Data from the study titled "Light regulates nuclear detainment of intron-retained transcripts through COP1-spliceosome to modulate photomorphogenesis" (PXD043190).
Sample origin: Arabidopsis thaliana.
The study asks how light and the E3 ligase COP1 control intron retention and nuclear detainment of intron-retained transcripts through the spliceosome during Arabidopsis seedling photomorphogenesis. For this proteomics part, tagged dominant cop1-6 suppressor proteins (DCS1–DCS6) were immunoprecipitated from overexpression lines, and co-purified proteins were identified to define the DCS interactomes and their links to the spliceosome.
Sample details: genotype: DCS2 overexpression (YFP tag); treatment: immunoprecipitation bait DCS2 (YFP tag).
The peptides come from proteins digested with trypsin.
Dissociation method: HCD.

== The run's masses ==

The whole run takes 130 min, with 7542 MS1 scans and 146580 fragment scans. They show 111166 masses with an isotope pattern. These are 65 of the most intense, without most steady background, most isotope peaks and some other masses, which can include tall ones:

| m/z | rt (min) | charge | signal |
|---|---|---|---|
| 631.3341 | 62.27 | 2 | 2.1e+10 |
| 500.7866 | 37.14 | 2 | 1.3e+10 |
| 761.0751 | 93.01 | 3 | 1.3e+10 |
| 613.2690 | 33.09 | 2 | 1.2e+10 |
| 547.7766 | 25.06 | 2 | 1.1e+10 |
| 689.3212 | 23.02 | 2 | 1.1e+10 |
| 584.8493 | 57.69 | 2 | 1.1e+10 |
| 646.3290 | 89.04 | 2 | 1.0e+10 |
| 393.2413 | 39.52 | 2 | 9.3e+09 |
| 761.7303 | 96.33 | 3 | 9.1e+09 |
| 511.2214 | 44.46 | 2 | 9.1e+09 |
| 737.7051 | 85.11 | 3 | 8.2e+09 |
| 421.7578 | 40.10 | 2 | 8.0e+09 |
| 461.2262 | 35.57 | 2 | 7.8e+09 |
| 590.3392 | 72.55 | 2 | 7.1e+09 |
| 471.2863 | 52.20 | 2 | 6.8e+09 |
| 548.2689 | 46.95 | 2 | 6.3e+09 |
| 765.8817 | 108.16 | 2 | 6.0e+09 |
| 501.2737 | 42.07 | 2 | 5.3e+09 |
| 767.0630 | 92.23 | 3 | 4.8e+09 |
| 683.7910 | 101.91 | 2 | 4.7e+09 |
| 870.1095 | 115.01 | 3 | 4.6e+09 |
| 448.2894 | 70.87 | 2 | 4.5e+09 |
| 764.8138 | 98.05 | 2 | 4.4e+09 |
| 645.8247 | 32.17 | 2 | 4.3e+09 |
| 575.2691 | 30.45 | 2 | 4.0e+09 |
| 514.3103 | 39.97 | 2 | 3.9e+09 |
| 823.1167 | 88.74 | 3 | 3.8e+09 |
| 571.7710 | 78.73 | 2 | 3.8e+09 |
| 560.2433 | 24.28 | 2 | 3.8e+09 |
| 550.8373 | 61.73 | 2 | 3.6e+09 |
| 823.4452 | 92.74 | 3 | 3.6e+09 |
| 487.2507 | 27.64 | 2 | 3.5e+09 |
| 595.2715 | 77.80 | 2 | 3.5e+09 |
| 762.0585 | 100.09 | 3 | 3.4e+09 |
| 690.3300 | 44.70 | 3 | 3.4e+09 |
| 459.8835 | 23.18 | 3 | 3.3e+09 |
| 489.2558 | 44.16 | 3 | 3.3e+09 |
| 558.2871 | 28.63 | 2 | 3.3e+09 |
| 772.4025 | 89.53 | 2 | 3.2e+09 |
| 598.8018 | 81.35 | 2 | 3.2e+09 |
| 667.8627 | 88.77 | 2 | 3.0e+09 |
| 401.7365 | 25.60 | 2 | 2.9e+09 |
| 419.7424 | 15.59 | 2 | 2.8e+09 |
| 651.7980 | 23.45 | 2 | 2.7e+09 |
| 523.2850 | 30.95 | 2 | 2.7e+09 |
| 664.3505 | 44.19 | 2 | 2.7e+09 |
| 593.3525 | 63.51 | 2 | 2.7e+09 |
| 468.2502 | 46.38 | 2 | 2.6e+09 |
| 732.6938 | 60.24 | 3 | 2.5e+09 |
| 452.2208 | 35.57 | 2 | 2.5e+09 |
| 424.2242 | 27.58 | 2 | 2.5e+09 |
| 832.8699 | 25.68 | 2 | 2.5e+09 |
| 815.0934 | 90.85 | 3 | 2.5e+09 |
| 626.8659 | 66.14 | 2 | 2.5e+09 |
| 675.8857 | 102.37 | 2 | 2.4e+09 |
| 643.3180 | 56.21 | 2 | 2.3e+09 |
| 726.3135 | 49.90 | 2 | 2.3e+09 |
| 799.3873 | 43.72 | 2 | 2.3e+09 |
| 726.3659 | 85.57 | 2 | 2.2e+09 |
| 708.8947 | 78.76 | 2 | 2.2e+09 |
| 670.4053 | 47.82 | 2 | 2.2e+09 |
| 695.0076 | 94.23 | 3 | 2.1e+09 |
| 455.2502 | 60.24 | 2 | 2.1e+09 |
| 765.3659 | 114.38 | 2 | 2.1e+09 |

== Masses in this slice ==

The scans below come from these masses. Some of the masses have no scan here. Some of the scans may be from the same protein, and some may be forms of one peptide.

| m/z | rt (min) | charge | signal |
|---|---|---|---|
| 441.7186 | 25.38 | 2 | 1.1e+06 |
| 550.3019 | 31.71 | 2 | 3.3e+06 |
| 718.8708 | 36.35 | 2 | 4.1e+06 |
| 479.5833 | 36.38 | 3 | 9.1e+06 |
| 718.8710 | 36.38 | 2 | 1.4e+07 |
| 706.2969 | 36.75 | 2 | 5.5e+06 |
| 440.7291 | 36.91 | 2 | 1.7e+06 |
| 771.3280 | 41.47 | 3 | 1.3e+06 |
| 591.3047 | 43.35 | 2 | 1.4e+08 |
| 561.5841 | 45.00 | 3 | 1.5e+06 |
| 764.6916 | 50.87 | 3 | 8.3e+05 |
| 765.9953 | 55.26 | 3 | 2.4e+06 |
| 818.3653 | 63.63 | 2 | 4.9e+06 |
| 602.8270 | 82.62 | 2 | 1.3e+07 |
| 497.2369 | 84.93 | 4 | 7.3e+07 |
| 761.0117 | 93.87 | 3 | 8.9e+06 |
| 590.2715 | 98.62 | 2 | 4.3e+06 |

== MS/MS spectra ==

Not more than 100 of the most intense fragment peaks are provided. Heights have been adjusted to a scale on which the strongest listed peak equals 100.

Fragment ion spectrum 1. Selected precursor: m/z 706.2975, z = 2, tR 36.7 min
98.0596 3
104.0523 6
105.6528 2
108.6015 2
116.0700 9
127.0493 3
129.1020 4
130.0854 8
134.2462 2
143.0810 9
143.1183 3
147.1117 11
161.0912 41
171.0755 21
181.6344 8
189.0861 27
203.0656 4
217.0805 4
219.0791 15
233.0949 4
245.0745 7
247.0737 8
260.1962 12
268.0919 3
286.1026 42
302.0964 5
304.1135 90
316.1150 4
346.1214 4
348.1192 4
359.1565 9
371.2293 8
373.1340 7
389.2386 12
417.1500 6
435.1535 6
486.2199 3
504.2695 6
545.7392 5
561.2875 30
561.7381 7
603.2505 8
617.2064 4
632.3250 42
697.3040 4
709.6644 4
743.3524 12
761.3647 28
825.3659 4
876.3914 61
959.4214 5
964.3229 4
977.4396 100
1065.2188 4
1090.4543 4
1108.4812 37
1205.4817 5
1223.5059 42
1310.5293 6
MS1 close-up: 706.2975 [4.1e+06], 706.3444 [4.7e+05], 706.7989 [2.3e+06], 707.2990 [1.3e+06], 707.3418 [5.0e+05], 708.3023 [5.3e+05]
Candidate peptides:
  TSDMTDEAGDEIK (prob. 99%)
From: 14-3-3-like protein GF14 psi (GRF3, P42644)
Matched peaks: 147.1117: y1 +K | 260.1962: y2 +I | 389.2386: y3 +E | 504.2695: y4 +D | 561.2875: y5 +G | 632.3250: y6 +A | 761.3647: y7 +E | 876.3914: y8 +D | 977.4396: y9 +T | 1108.4812: y10 +M | 1223.5059: y11 +D | 1310.5293: y12 +S | 189.0861: b2 +TS | 304.1135: b3 +D | 435.1535: b4 +M | 129.1020: y1-18 | 130.0854: y1-17 | 371.2293: y3-18 | 743.3524: y7-18 | 959.4214: y9-18 | 545.7392: y10-18(2+) | 603.2505: y11-18(2+) | 171.0755: b2-18 | 286.1026: b3-18 | 161.0912: a2 | 203.0656: SD internal | 217.0805: TD internal | 219.0791: DM-28 internal | 233.0949: MT internal | 245.0745: DE internal | 247.0737: DM internal | 302.0964: GDE internal | 316.1150: DEA internal | 346.1214: TDE internal | 348.1192: DMT internal | 373.1340: DEAG internal | 104.0523: imm(M)

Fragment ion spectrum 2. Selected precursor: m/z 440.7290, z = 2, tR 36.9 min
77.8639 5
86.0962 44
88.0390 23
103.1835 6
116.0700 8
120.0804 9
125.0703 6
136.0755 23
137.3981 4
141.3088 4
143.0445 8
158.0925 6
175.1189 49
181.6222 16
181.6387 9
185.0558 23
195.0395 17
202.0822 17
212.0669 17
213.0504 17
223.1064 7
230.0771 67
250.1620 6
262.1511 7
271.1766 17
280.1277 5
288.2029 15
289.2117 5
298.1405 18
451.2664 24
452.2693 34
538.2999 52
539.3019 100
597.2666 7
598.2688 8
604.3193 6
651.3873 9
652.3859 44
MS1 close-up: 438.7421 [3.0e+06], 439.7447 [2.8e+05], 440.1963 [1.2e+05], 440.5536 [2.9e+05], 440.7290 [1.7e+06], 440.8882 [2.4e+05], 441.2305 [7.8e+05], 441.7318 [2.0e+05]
Candidate peptides:
  DNISYIR (prob. 99%)
From: Thioredoxin-like protein AAED1, chloroplastic (At2g37240, Q9ZUU2)
Matched peaks: 175.1189: y1 +R | 288.2029: y2 +I | 451.2664: y3 +Y | 538.2999: y4 +S | 651.3873: y5 +I | 230.0771: b2 +DN | 158.0925: y1-17 | 271.1766: y2-17 | 212.0669: b2-18 | 213.0504: b2-17 | 88.0390: a1 | 202.0822: a2 | 86.0962: imm(L/I) | 136.0755: imm(Y)

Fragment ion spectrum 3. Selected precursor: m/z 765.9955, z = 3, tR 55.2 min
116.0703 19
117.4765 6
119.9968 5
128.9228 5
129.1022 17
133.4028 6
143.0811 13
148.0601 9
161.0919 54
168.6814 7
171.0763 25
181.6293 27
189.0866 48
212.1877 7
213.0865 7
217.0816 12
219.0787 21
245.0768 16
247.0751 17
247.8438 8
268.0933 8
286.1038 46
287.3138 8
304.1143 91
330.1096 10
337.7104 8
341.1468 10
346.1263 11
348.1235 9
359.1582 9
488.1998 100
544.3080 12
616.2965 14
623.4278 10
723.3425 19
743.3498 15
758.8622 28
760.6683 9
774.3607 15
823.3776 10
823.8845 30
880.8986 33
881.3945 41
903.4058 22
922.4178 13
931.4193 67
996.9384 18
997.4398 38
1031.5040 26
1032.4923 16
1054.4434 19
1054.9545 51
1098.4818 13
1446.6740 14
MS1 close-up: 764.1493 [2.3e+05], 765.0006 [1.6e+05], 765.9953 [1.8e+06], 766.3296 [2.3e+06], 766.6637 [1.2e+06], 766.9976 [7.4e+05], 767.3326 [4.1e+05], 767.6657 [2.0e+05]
Against scan 1, this peptide measures about 884.38 Da heavier. Shared peaks include that scan's b2 and b3. Shifted by that mass: scan 1's y1 to 1031.5040 (y10 here).
Candidate peptides:
  TSDMTDEAGDEIKEASKPDGAE (prob. 99%)
From: 14-3-3-like protein GF14 psi (GRF3, P42644)
Matched peaks: 148.0601: y1 +E | 488.1998: y5 | 616.2965: y6 +K | 774.3607: y8 +AS | 903.4058: y9 +E | 1031.5040: y10 +K | 723.3425: y14(2+) | 758.8622: y15(2+) +A | 823.3776: y16(2+) +E | 880.8986: y17(2+) +D | 931.4193: y18(2+) +T | 996.9384: y19(2+) +M | 1054.4434: y20(2+) +D | 189.0866: b2 +TS | 304.1143: b3 +D | 922.4178: y18-18(2+) | 171.0763: b2-18 | 286.1038: b3-18 | 161.0919: a2 | 213.0865: PD internal | 217.0816: TD internal | 219.0787: DM-28 internal | 245.0768: DE internal | 247.0751: DM internal | 330.1096: DMT-18 internal | 341.1468: PDGA internal | 346.1263: TDE internal | 348.1235: DMT internal | 881.3945: y17(2+) iso1 | 997.4398: y19(2+) iso1

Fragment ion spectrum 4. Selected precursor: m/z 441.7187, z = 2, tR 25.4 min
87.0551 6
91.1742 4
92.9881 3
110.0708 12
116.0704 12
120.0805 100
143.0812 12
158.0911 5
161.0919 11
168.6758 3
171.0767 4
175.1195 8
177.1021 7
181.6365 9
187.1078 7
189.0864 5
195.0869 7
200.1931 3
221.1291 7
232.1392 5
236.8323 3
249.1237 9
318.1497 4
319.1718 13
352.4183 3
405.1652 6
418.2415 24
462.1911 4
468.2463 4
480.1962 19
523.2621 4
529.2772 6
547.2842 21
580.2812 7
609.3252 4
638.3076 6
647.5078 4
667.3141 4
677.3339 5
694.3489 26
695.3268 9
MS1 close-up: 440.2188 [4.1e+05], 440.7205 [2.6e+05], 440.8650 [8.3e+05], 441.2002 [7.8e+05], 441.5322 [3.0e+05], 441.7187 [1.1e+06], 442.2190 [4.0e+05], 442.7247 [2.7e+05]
Candidate peptides:
  STFESVGR (prob. 98%)
From: Ras-related protein RABA5d (RABA5D, Q9SIP0)
Matched peaks: 175.1195: y1 +R | 232.1392: y2 +G | 418.2415: y4 +SV | 547.2842: y5 +E | 694.3489: y6 +F | 189.0864: b2 +ST | 158.0911: y1-17 | 529.2772: y5-18 | 677.3339: y6-17 | 171.0767: b2-18 | 318.1497: b3-18 | 161.0919: a2 | 187.1078: SV internal | 221.1291: TF-28 internal | 249.1237: TF internal | 120.0805: imm(F)
Apparently also in the isolation window: HGGGGGGFGGGGFGSR, 3+, precursor 440.86. Ions: 195.0869: b2 | 319.1718: y3 | 480.1962: b7 | 523.2621: y5 | 580.2812: y6

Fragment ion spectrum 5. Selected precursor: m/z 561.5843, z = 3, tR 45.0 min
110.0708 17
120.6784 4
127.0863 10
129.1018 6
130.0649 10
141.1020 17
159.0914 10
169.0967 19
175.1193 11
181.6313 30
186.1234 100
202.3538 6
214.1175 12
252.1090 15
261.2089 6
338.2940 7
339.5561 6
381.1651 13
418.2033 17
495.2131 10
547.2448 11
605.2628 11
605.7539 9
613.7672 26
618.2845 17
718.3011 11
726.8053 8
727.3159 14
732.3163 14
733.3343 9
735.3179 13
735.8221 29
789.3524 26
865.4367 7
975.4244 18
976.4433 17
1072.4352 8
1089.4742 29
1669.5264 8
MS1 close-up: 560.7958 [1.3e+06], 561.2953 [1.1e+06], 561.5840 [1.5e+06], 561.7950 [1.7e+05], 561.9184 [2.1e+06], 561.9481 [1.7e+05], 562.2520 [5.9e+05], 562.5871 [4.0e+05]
Candidate peptides:
  NVGWHNWGNAENER (prob. 99%)
From: Pectinesterase 31 (PME31, Q9LVQ0)
Matched peaks: 175.1193: y1 +R | 418.2033: y3 +NE | 547.2448: y4 +E | 618.2845: y5 +A | 732.3163: y6 +N | 789.3524: y7 +G | 975.4244: y8 +W | 1089.4742: y9 +N | 613.7672: y10(2+) +H | 735.3179: y12(2+) +GW | 214.1175: b2 +NV | 1072.4352: y9-17 | 605.2628: y10-17(2+) | 726.8053: y12-17(2+) | 186.1234: a2 | 252.1090: HN internal | 381.1651: GWH internal | 110.0708: imm(H) | 159.0914: imm(W)

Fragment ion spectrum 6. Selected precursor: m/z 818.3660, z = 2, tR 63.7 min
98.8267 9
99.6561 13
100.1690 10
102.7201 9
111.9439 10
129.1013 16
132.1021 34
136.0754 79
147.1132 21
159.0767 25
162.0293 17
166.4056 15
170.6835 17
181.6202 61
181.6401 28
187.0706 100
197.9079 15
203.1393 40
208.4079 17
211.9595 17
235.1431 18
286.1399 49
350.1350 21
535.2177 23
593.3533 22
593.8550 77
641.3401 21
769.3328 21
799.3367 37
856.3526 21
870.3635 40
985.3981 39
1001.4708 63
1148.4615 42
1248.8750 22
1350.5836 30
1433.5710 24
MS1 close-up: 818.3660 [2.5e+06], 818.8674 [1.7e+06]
Candidate peptides:
  GEVYADPNHASYEAL (prob. 80%)
From: Thioredoxin-like protein AAED1, chloroplastic (At2g37240, Q9ZUU2), if the peptide is right
Matched peaks: 132.1021: y1 +L | 203.1393: y2 +A | 1001.4708: y9 | 1350.5836: y12 +YAD | 187.0706: b2 +GE | 286.1399: b3 +V | 159.0767: a2 | 350.1350: YAD internal | 136.0754: imm(Y)

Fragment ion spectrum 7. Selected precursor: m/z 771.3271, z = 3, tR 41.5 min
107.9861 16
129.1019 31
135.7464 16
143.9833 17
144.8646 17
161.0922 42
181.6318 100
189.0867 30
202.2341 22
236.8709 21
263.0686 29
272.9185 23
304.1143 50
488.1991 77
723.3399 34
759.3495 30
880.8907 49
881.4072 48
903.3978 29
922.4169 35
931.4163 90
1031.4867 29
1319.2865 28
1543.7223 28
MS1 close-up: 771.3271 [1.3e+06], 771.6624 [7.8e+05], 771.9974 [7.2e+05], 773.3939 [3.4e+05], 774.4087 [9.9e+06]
Relative to scan 3, the neutral mass is about 15.99 Da heavier. Shared peaks include that scan's b2, b3, y5, y9, y10, y14(2+), y17(2+) and y18(2+).
Candidate peptides:
  TSDM[Oxidation]TDEAGDEIKEASKPDGAE (prob. 90%)
From: 14-3-3-like protein GF14 psi (GRF3, P42644)
Matched peaks: 488.1991: y5 | 903.3978: y9 | 1031.4867: y10 +K | 723.3399: y14(2+) | 880.8907: y17(2+) +DEA | 931.4163: y18(2+) +T | 189.0867: b2 +TS | 304.1143: b3 +D | 922.4169: y18-18(2+) | 161.0922: a2 | 263.0686: DM[Oxidation] internal

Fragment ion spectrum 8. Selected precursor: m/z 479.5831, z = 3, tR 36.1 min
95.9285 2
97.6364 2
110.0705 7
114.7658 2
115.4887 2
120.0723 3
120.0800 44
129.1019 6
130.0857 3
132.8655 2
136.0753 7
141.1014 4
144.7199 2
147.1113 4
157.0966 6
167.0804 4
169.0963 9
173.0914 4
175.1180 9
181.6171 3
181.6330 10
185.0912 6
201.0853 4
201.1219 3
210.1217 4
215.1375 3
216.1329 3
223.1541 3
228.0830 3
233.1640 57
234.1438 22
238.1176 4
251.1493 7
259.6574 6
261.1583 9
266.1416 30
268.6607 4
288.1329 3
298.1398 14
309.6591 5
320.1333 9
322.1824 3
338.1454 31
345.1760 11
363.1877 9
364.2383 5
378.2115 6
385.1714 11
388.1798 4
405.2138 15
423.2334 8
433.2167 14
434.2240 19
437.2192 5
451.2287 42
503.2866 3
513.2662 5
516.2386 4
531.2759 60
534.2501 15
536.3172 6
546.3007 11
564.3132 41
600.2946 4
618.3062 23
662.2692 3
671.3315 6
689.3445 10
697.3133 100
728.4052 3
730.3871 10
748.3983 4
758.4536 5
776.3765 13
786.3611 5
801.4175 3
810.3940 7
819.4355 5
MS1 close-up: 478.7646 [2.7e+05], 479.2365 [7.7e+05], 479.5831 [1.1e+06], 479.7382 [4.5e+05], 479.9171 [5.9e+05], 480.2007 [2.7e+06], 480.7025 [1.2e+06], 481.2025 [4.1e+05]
Candidate peptides:
  EAHLIPSASPAESK (prob. 99%)
From: 14-3-3-like protein GF14 psi (GRF3, P42644)
Matched peaks: 147.1113: y1 +K | 234.1438: y2 +S | 363.1877: y3 +E | 434.2240: y4 +A | 531.2759: y5 +P | 266.1416: y5(2+) | 618.3062: y6 +S | 309.6591: y6(2+) | 689.3445: y7 +A | 345.1760: y7(2+) | 776.3765: y8 +S | 437.2192: y9(2+) +P | 201.0853: b2 +EA | 338.1454: b3 +H | 451.2287: b4 +L | 564.3132: b5 +I | 748.3983: b7 +PS | 819.4355: b8 +A | 129.1019: y1-18 | 130.0857: y1-17 | 216.1329: y2-18 | 513.2662: y5-18 | 600.2946: y6-18 | 671.3315: y7-18 | 320.1333: b3-18 | 433.2167: b4-18 | 546.3007: b5-18 | 322.1824: b6-18(2+) | 730.3871: b7-18 | 801.4175: b8-18 | 173.0914: a2 | 423.2334: a4 | 536.3172: a5 | 141.1014: PA-28 internal | 157.0966: PS-28 internal | 167.0804: PS-18 internal | 169.0963: PA internal | 185.0912: PS internal | 223.1541: HL-28 internal | 251.1493: HL internal | 298.1398: PAE internal | 385.1714: SPAE internal | 110.0705: imm(H)

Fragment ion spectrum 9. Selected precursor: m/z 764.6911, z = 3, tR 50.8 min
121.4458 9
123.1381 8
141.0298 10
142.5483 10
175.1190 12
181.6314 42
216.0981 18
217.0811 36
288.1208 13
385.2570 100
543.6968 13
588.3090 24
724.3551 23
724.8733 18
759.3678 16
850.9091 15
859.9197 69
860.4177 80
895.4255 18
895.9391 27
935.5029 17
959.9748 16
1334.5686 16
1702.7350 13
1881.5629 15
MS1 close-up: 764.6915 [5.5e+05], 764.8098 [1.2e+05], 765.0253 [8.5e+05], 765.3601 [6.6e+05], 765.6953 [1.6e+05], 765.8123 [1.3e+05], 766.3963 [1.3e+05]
Candidate peptides:
  TDASGAAPSSPYDHGAGHIDPLR (prob. 90%)
From: Subtilisin-like protease SBT1.3 (SBT1.3, Q9FLI4)
Matched peaks: 175.1190: y1 +R | 385.2570: y3 +PL | 935.5029: y9 | 724.3551: y13(2+) | 859.9197: y16(2+) +PSS | 895.4255: y17(2+) +A | 217.0811: b2 +TD | 288.1208: b3 +A | 759.3678: y14-17(2+) | 850.9091: y16-18(2+) | 216.0981: ASG internal | 860.4177: y16(2+) iso1

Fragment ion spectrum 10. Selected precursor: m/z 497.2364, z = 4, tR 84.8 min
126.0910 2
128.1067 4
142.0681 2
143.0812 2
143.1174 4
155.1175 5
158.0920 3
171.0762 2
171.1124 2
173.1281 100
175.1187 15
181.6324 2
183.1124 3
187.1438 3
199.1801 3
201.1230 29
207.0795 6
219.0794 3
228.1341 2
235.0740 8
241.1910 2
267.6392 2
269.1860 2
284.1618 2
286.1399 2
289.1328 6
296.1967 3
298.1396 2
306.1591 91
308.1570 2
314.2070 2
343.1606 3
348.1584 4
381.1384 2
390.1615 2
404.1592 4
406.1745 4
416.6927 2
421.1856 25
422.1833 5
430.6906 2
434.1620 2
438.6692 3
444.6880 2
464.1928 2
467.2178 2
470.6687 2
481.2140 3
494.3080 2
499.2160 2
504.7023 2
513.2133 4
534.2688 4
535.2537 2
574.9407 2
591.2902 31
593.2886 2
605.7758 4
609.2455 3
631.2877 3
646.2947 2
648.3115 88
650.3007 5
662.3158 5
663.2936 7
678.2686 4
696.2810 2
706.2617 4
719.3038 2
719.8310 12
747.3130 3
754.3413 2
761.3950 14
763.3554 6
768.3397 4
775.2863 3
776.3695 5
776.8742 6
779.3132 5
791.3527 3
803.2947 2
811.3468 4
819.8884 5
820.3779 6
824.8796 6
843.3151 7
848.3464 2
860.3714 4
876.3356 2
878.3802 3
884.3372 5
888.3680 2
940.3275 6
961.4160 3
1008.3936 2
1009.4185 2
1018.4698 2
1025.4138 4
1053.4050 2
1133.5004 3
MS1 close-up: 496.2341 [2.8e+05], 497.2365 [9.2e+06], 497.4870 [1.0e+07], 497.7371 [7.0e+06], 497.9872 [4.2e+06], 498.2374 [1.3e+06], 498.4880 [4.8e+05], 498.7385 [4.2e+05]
Candidate peptides: unassigned

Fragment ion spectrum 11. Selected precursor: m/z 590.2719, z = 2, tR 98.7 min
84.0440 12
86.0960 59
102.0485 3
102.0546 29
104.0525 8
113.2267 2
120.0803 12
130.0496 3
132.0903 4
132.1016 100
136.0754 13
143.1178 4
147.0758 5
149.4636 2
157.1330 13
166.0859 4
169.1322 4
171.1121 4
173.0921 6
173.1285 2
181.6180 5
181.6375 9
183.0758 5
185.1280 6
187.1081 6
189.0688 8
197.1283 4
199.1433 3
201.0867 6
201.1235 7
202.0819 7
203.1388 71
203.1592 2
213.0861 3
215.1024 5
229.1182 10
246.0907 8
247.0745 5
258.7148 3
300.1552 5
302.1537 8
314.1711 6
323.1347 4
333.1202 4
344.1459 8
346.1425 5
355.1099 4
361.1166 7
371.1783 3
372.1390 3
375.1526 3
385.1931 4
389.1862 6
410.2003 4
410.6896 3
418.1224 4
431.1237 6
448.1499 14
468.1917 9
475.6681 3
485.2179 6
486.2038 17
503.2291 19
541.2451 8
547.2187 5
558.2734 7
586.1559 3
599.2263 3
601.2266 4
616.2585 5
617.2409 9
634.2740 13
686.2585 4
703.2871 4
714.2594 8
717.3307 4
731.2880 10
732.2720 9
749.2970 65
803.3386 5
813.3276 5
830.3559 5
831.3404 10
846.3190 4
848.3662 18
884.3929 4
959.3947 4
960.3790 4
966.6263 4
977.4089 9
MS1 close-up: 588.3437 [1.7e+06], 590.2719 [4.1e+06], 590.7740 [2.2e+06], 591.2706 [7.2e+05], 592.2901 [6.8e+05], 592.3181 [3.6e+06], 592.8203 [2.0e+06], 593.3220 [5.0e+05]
Candidate peptides:
  MGLSNMDVEAL (prob. 99%)
From: Large ribosomal subunit protein uL1y (RPL10AB, P59230)
Matched peaks: 132.1016: y1 +L | 203.1388: y2 +A | 189.0688: b2 +MG | 302.1537: b3 +L | 389.1862: b4 +S | 503.2291: b5 +N | 634.2740: b6 +M | 749.2970: b7 +D | 848.3662: b8 +V | 977.4089: b9 +E | 185.1280: y2-18 | 314.1711: y3-18 | 371.1783: b4-18 | 485.2179: b5-18 | 486.2038: b5-17 | 616.2585: b6-18 | 617.2409: b6-17 | 731.2880: b7-18 | 732.2720: b7-17 | 830.3559: b8-18 | 831.3404: b8-17 | 959.3947: b9-18 | 960.3790: b9-17 | 143.1178: GL-28 internal | 171.1121: GL internal | 173.0921: EA-28 internal | 173.1285: LS-28 internal | 183.0758: EA-18 internal | 187.1081: DV-28 internal | 201.0867: EA internal | 201.1235: LS internal | 202.0819: SN internal | 215.1024: DV internal | 229.1182: VE internal | 246.0907: NM internal | 247.0745: MD internal | 300.1552: VEA internal | 344.1459: DVE internal | 346.1425: MDV internal | 361.1166: NMD internal | 448.1499: SNMD internal | 84.0440: imm(E-18) | 86.0960: imm(L/I) | 102.0546: imm(E) | 104.0525: imm(M)

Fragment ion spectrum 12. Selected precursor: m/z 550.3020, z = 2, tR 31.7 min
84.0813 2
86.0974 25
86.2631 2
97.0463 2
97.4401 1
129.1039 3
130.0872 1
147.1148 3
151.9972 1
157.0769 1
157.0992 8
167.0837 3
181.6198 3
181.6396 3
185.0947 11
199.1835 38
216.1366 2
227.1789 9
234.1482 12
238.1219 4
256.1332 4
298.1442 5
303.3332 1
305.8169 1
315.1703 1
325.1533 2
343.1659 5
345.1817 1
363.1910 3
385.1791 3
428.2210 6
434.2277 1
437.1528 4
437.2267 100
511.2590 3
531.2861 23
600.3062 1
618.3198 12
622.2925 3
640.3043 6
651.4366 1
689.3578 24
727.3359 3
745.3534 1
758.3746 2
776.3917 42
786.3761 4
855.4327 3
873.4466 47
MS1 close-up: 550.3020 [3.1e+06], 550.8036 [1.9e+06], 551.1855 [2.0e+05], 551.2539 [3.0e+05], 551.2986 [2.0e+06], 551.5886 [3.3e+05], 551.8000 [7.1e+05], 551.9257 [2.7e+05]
Against scan 8, the neutral mass is about 337.14 Da lighter. The peaks in common include that scan's y3, y4, y5, y6, y7, y7(2+), y8 and y9(2+). Moved by the same mass: scan 8's b5 to 227.1789 (b2 here).
Candidate peptides:
  LIPSASPAESK (prob. 99%)
From: 14-3-3-like protein GF14 psi (GRF3, P42644)
Matched peaks: 147.1148: y1 +K | 234.1482: y2 +S | 363.1910: y3 +E | 434.2277: y4 +A | 531.2861: y5 +P | 618.3198: y6 +S | 689.3578: y7 +A | 345.1817: y7(2+) | 776.3917: y8 +S | 873.4466: y9 +P | 437.2267: y9(2+) | 227.1789: b2 +LI | 129.1039: y1-18 | 130.0872: y1-17 | 216.1366: y2-18 | 600.3062: y6-18 | 758.3746: y8-18 | 855.4327: y9-18 | 428.2210: y9-18(2+) | 199.1835: a2 | 157.0992: PS-28 internal | 167.0837: PS-18 internal | 185.0947: PS internal | 238.1219: PSA-18 internal | 256.1332: PSA internal | 298.1442: PAE internal | 343.1659: PSAS internal | 385.1791: SPAE internal | 511.2590: PSASPA internal | 84.0813: imm(K-17) | 86.0974: imm(L/I)

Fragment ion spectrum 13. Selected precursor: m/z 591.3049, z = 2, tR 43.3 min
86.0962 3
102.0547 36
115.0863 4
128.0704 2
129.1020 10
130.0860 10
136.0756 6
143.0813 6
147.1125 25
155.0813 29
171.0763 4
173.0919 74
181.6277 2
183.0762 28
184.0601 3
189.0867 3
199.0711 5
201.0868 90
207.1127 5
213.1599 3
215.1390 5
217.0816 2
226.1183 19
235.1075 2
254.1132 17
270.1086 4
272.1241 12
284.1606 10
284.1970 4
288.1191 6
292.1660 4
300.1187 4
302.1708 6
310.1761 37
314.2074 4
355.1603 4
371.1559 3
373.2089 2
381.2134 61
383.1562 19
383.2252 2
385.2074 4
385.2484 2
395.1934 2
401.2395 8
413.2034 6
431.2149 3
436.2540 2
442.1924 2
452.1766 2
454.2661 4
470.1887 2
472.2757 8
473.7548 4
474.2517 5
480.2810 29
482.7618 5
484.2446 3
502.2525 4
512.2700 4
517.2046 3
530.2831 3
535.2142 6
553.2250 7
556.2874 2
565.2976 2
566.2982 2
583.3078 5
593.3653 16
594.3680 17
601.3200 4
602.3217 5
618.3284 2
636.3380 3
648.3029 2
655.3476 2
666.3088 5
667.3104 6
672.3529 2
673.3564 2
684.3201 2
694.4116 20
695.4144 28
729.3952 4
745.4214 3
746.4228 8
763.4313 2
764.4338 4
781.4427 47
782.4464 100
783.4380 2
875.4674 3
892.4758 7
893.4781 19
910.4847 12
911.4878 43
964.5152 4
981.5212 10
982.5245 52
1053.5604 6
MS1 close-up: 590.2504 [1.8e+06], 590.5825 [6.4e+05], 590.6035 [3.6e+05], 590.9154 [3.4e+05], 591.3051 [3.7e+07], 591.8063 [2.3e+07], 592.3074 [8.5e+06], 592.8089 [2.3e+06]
Candidate peptides:
  EAAESTLVAYK (prob. 99%)
From: 14-3-3-like protein GF14 psi (GRF3, P42644) (or a close relative)
Matched peaks: 147.1125: y1 +K | 310.1761: y2 +Y | 381.2134: y3 +A | 480.2810: y4 +V | 593.3653: y5 +L | 694.4116: y6 +T | 781.4427: y7 +S | 910.4847: y8 +E | 981.5212: y9 +A | 201.0868: b2 +EA | 272.1241: b3 +A | 129.1020: y1-18 | 130.0860: y1-17 | 292.1660: y2-18 | 763.4313: y7-18 | 892.4758: y8-18 | 183.0762: b2-18 | 254.1132: b3-18 | 383.1562: b4-18 | 470.1887: b5-18 | 684.3201: b7-18 | 102.0547: a1 | 173.0919: a2 | 115.0863: AA-28 internal | 143.0813: AA internal | 171.0763: ST-18 internal | 189.0867: ST internal | 199.0711: ES-18 internal | 207.1127: AY-28 internal | 213.1599: LV internal | 215.1390: TL internal | 217.0816: ES internal | 235.1075: AY internal | 270.1086: AES-18 internal | 284.1606: STL-18 internal | 284.1970: LVA internal | 288.1191: AES internal | 302.1708: STL internal | 314.2074: TLV internal | 401.2395: STLV internal | 431.2149: ESTL internal | 86.0962: imm(L/I) | 136.0756: imm(Y)

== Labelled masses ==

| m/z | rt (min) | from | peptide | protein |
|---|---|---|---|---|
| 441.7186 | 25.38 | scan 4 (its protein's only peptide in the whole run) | STFESVGR | RABA5D (rests on one peptide) |
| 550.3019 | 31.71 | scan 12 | LIPSASPAESK | GRF3 |
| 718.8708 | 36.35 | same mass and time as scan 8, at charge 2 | EAHLIPSASPAESK | GRF3 |
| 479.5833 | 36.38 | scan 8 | EAHLIPSASPAESK | GRF3 |
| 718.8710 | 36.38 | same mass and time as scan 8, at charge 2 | EAHLIPSASPAESK | GRF3 |
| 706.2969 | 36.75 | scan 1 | TSDMTDEAGDEIK | GRF3 |
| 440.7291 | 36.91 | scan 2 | DNISYIR | At2g37240 |
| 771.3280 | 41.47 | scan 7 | TSDM[Oxidation]TDEAGDEIKEASKPDGAE | GRF3 |
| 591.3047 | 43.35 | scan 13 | EAAESTLVAYK | GRF3 (or a close relative) |
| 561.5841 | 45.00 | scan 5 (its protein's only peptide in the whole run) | NVGWHNWGNAENER | PME31 (rests on one peptide) |
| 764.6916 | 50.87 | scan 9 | TDASGAAPSSPYDHGAGHIDPLR | SBT1.3 |
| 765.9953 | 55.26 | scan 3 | TSDMTDEAGDEIKEASKPDGAE | GRF3 |
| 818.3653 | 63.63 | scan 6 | GEVYADPNHASYEAL (uncertain) | At2g37240, if the peptide is right |
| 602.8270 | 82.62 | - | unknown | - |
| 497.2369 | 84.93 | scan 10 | unknown | - |
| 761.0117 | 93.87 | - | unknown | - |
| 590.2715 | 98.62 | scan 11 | MGLSNMDVEAL | RPL10AB |

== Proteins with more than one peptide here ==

- Scans 1, 3, 7, 8, 12 and 13: 5 peptides of 14-3-3-like protein GF14 psi (GRF3, P42644). These scans cover residues 107-120, 145-155 and 234-255 of its 255 residues. 1 of the peptides could also come from a close relative.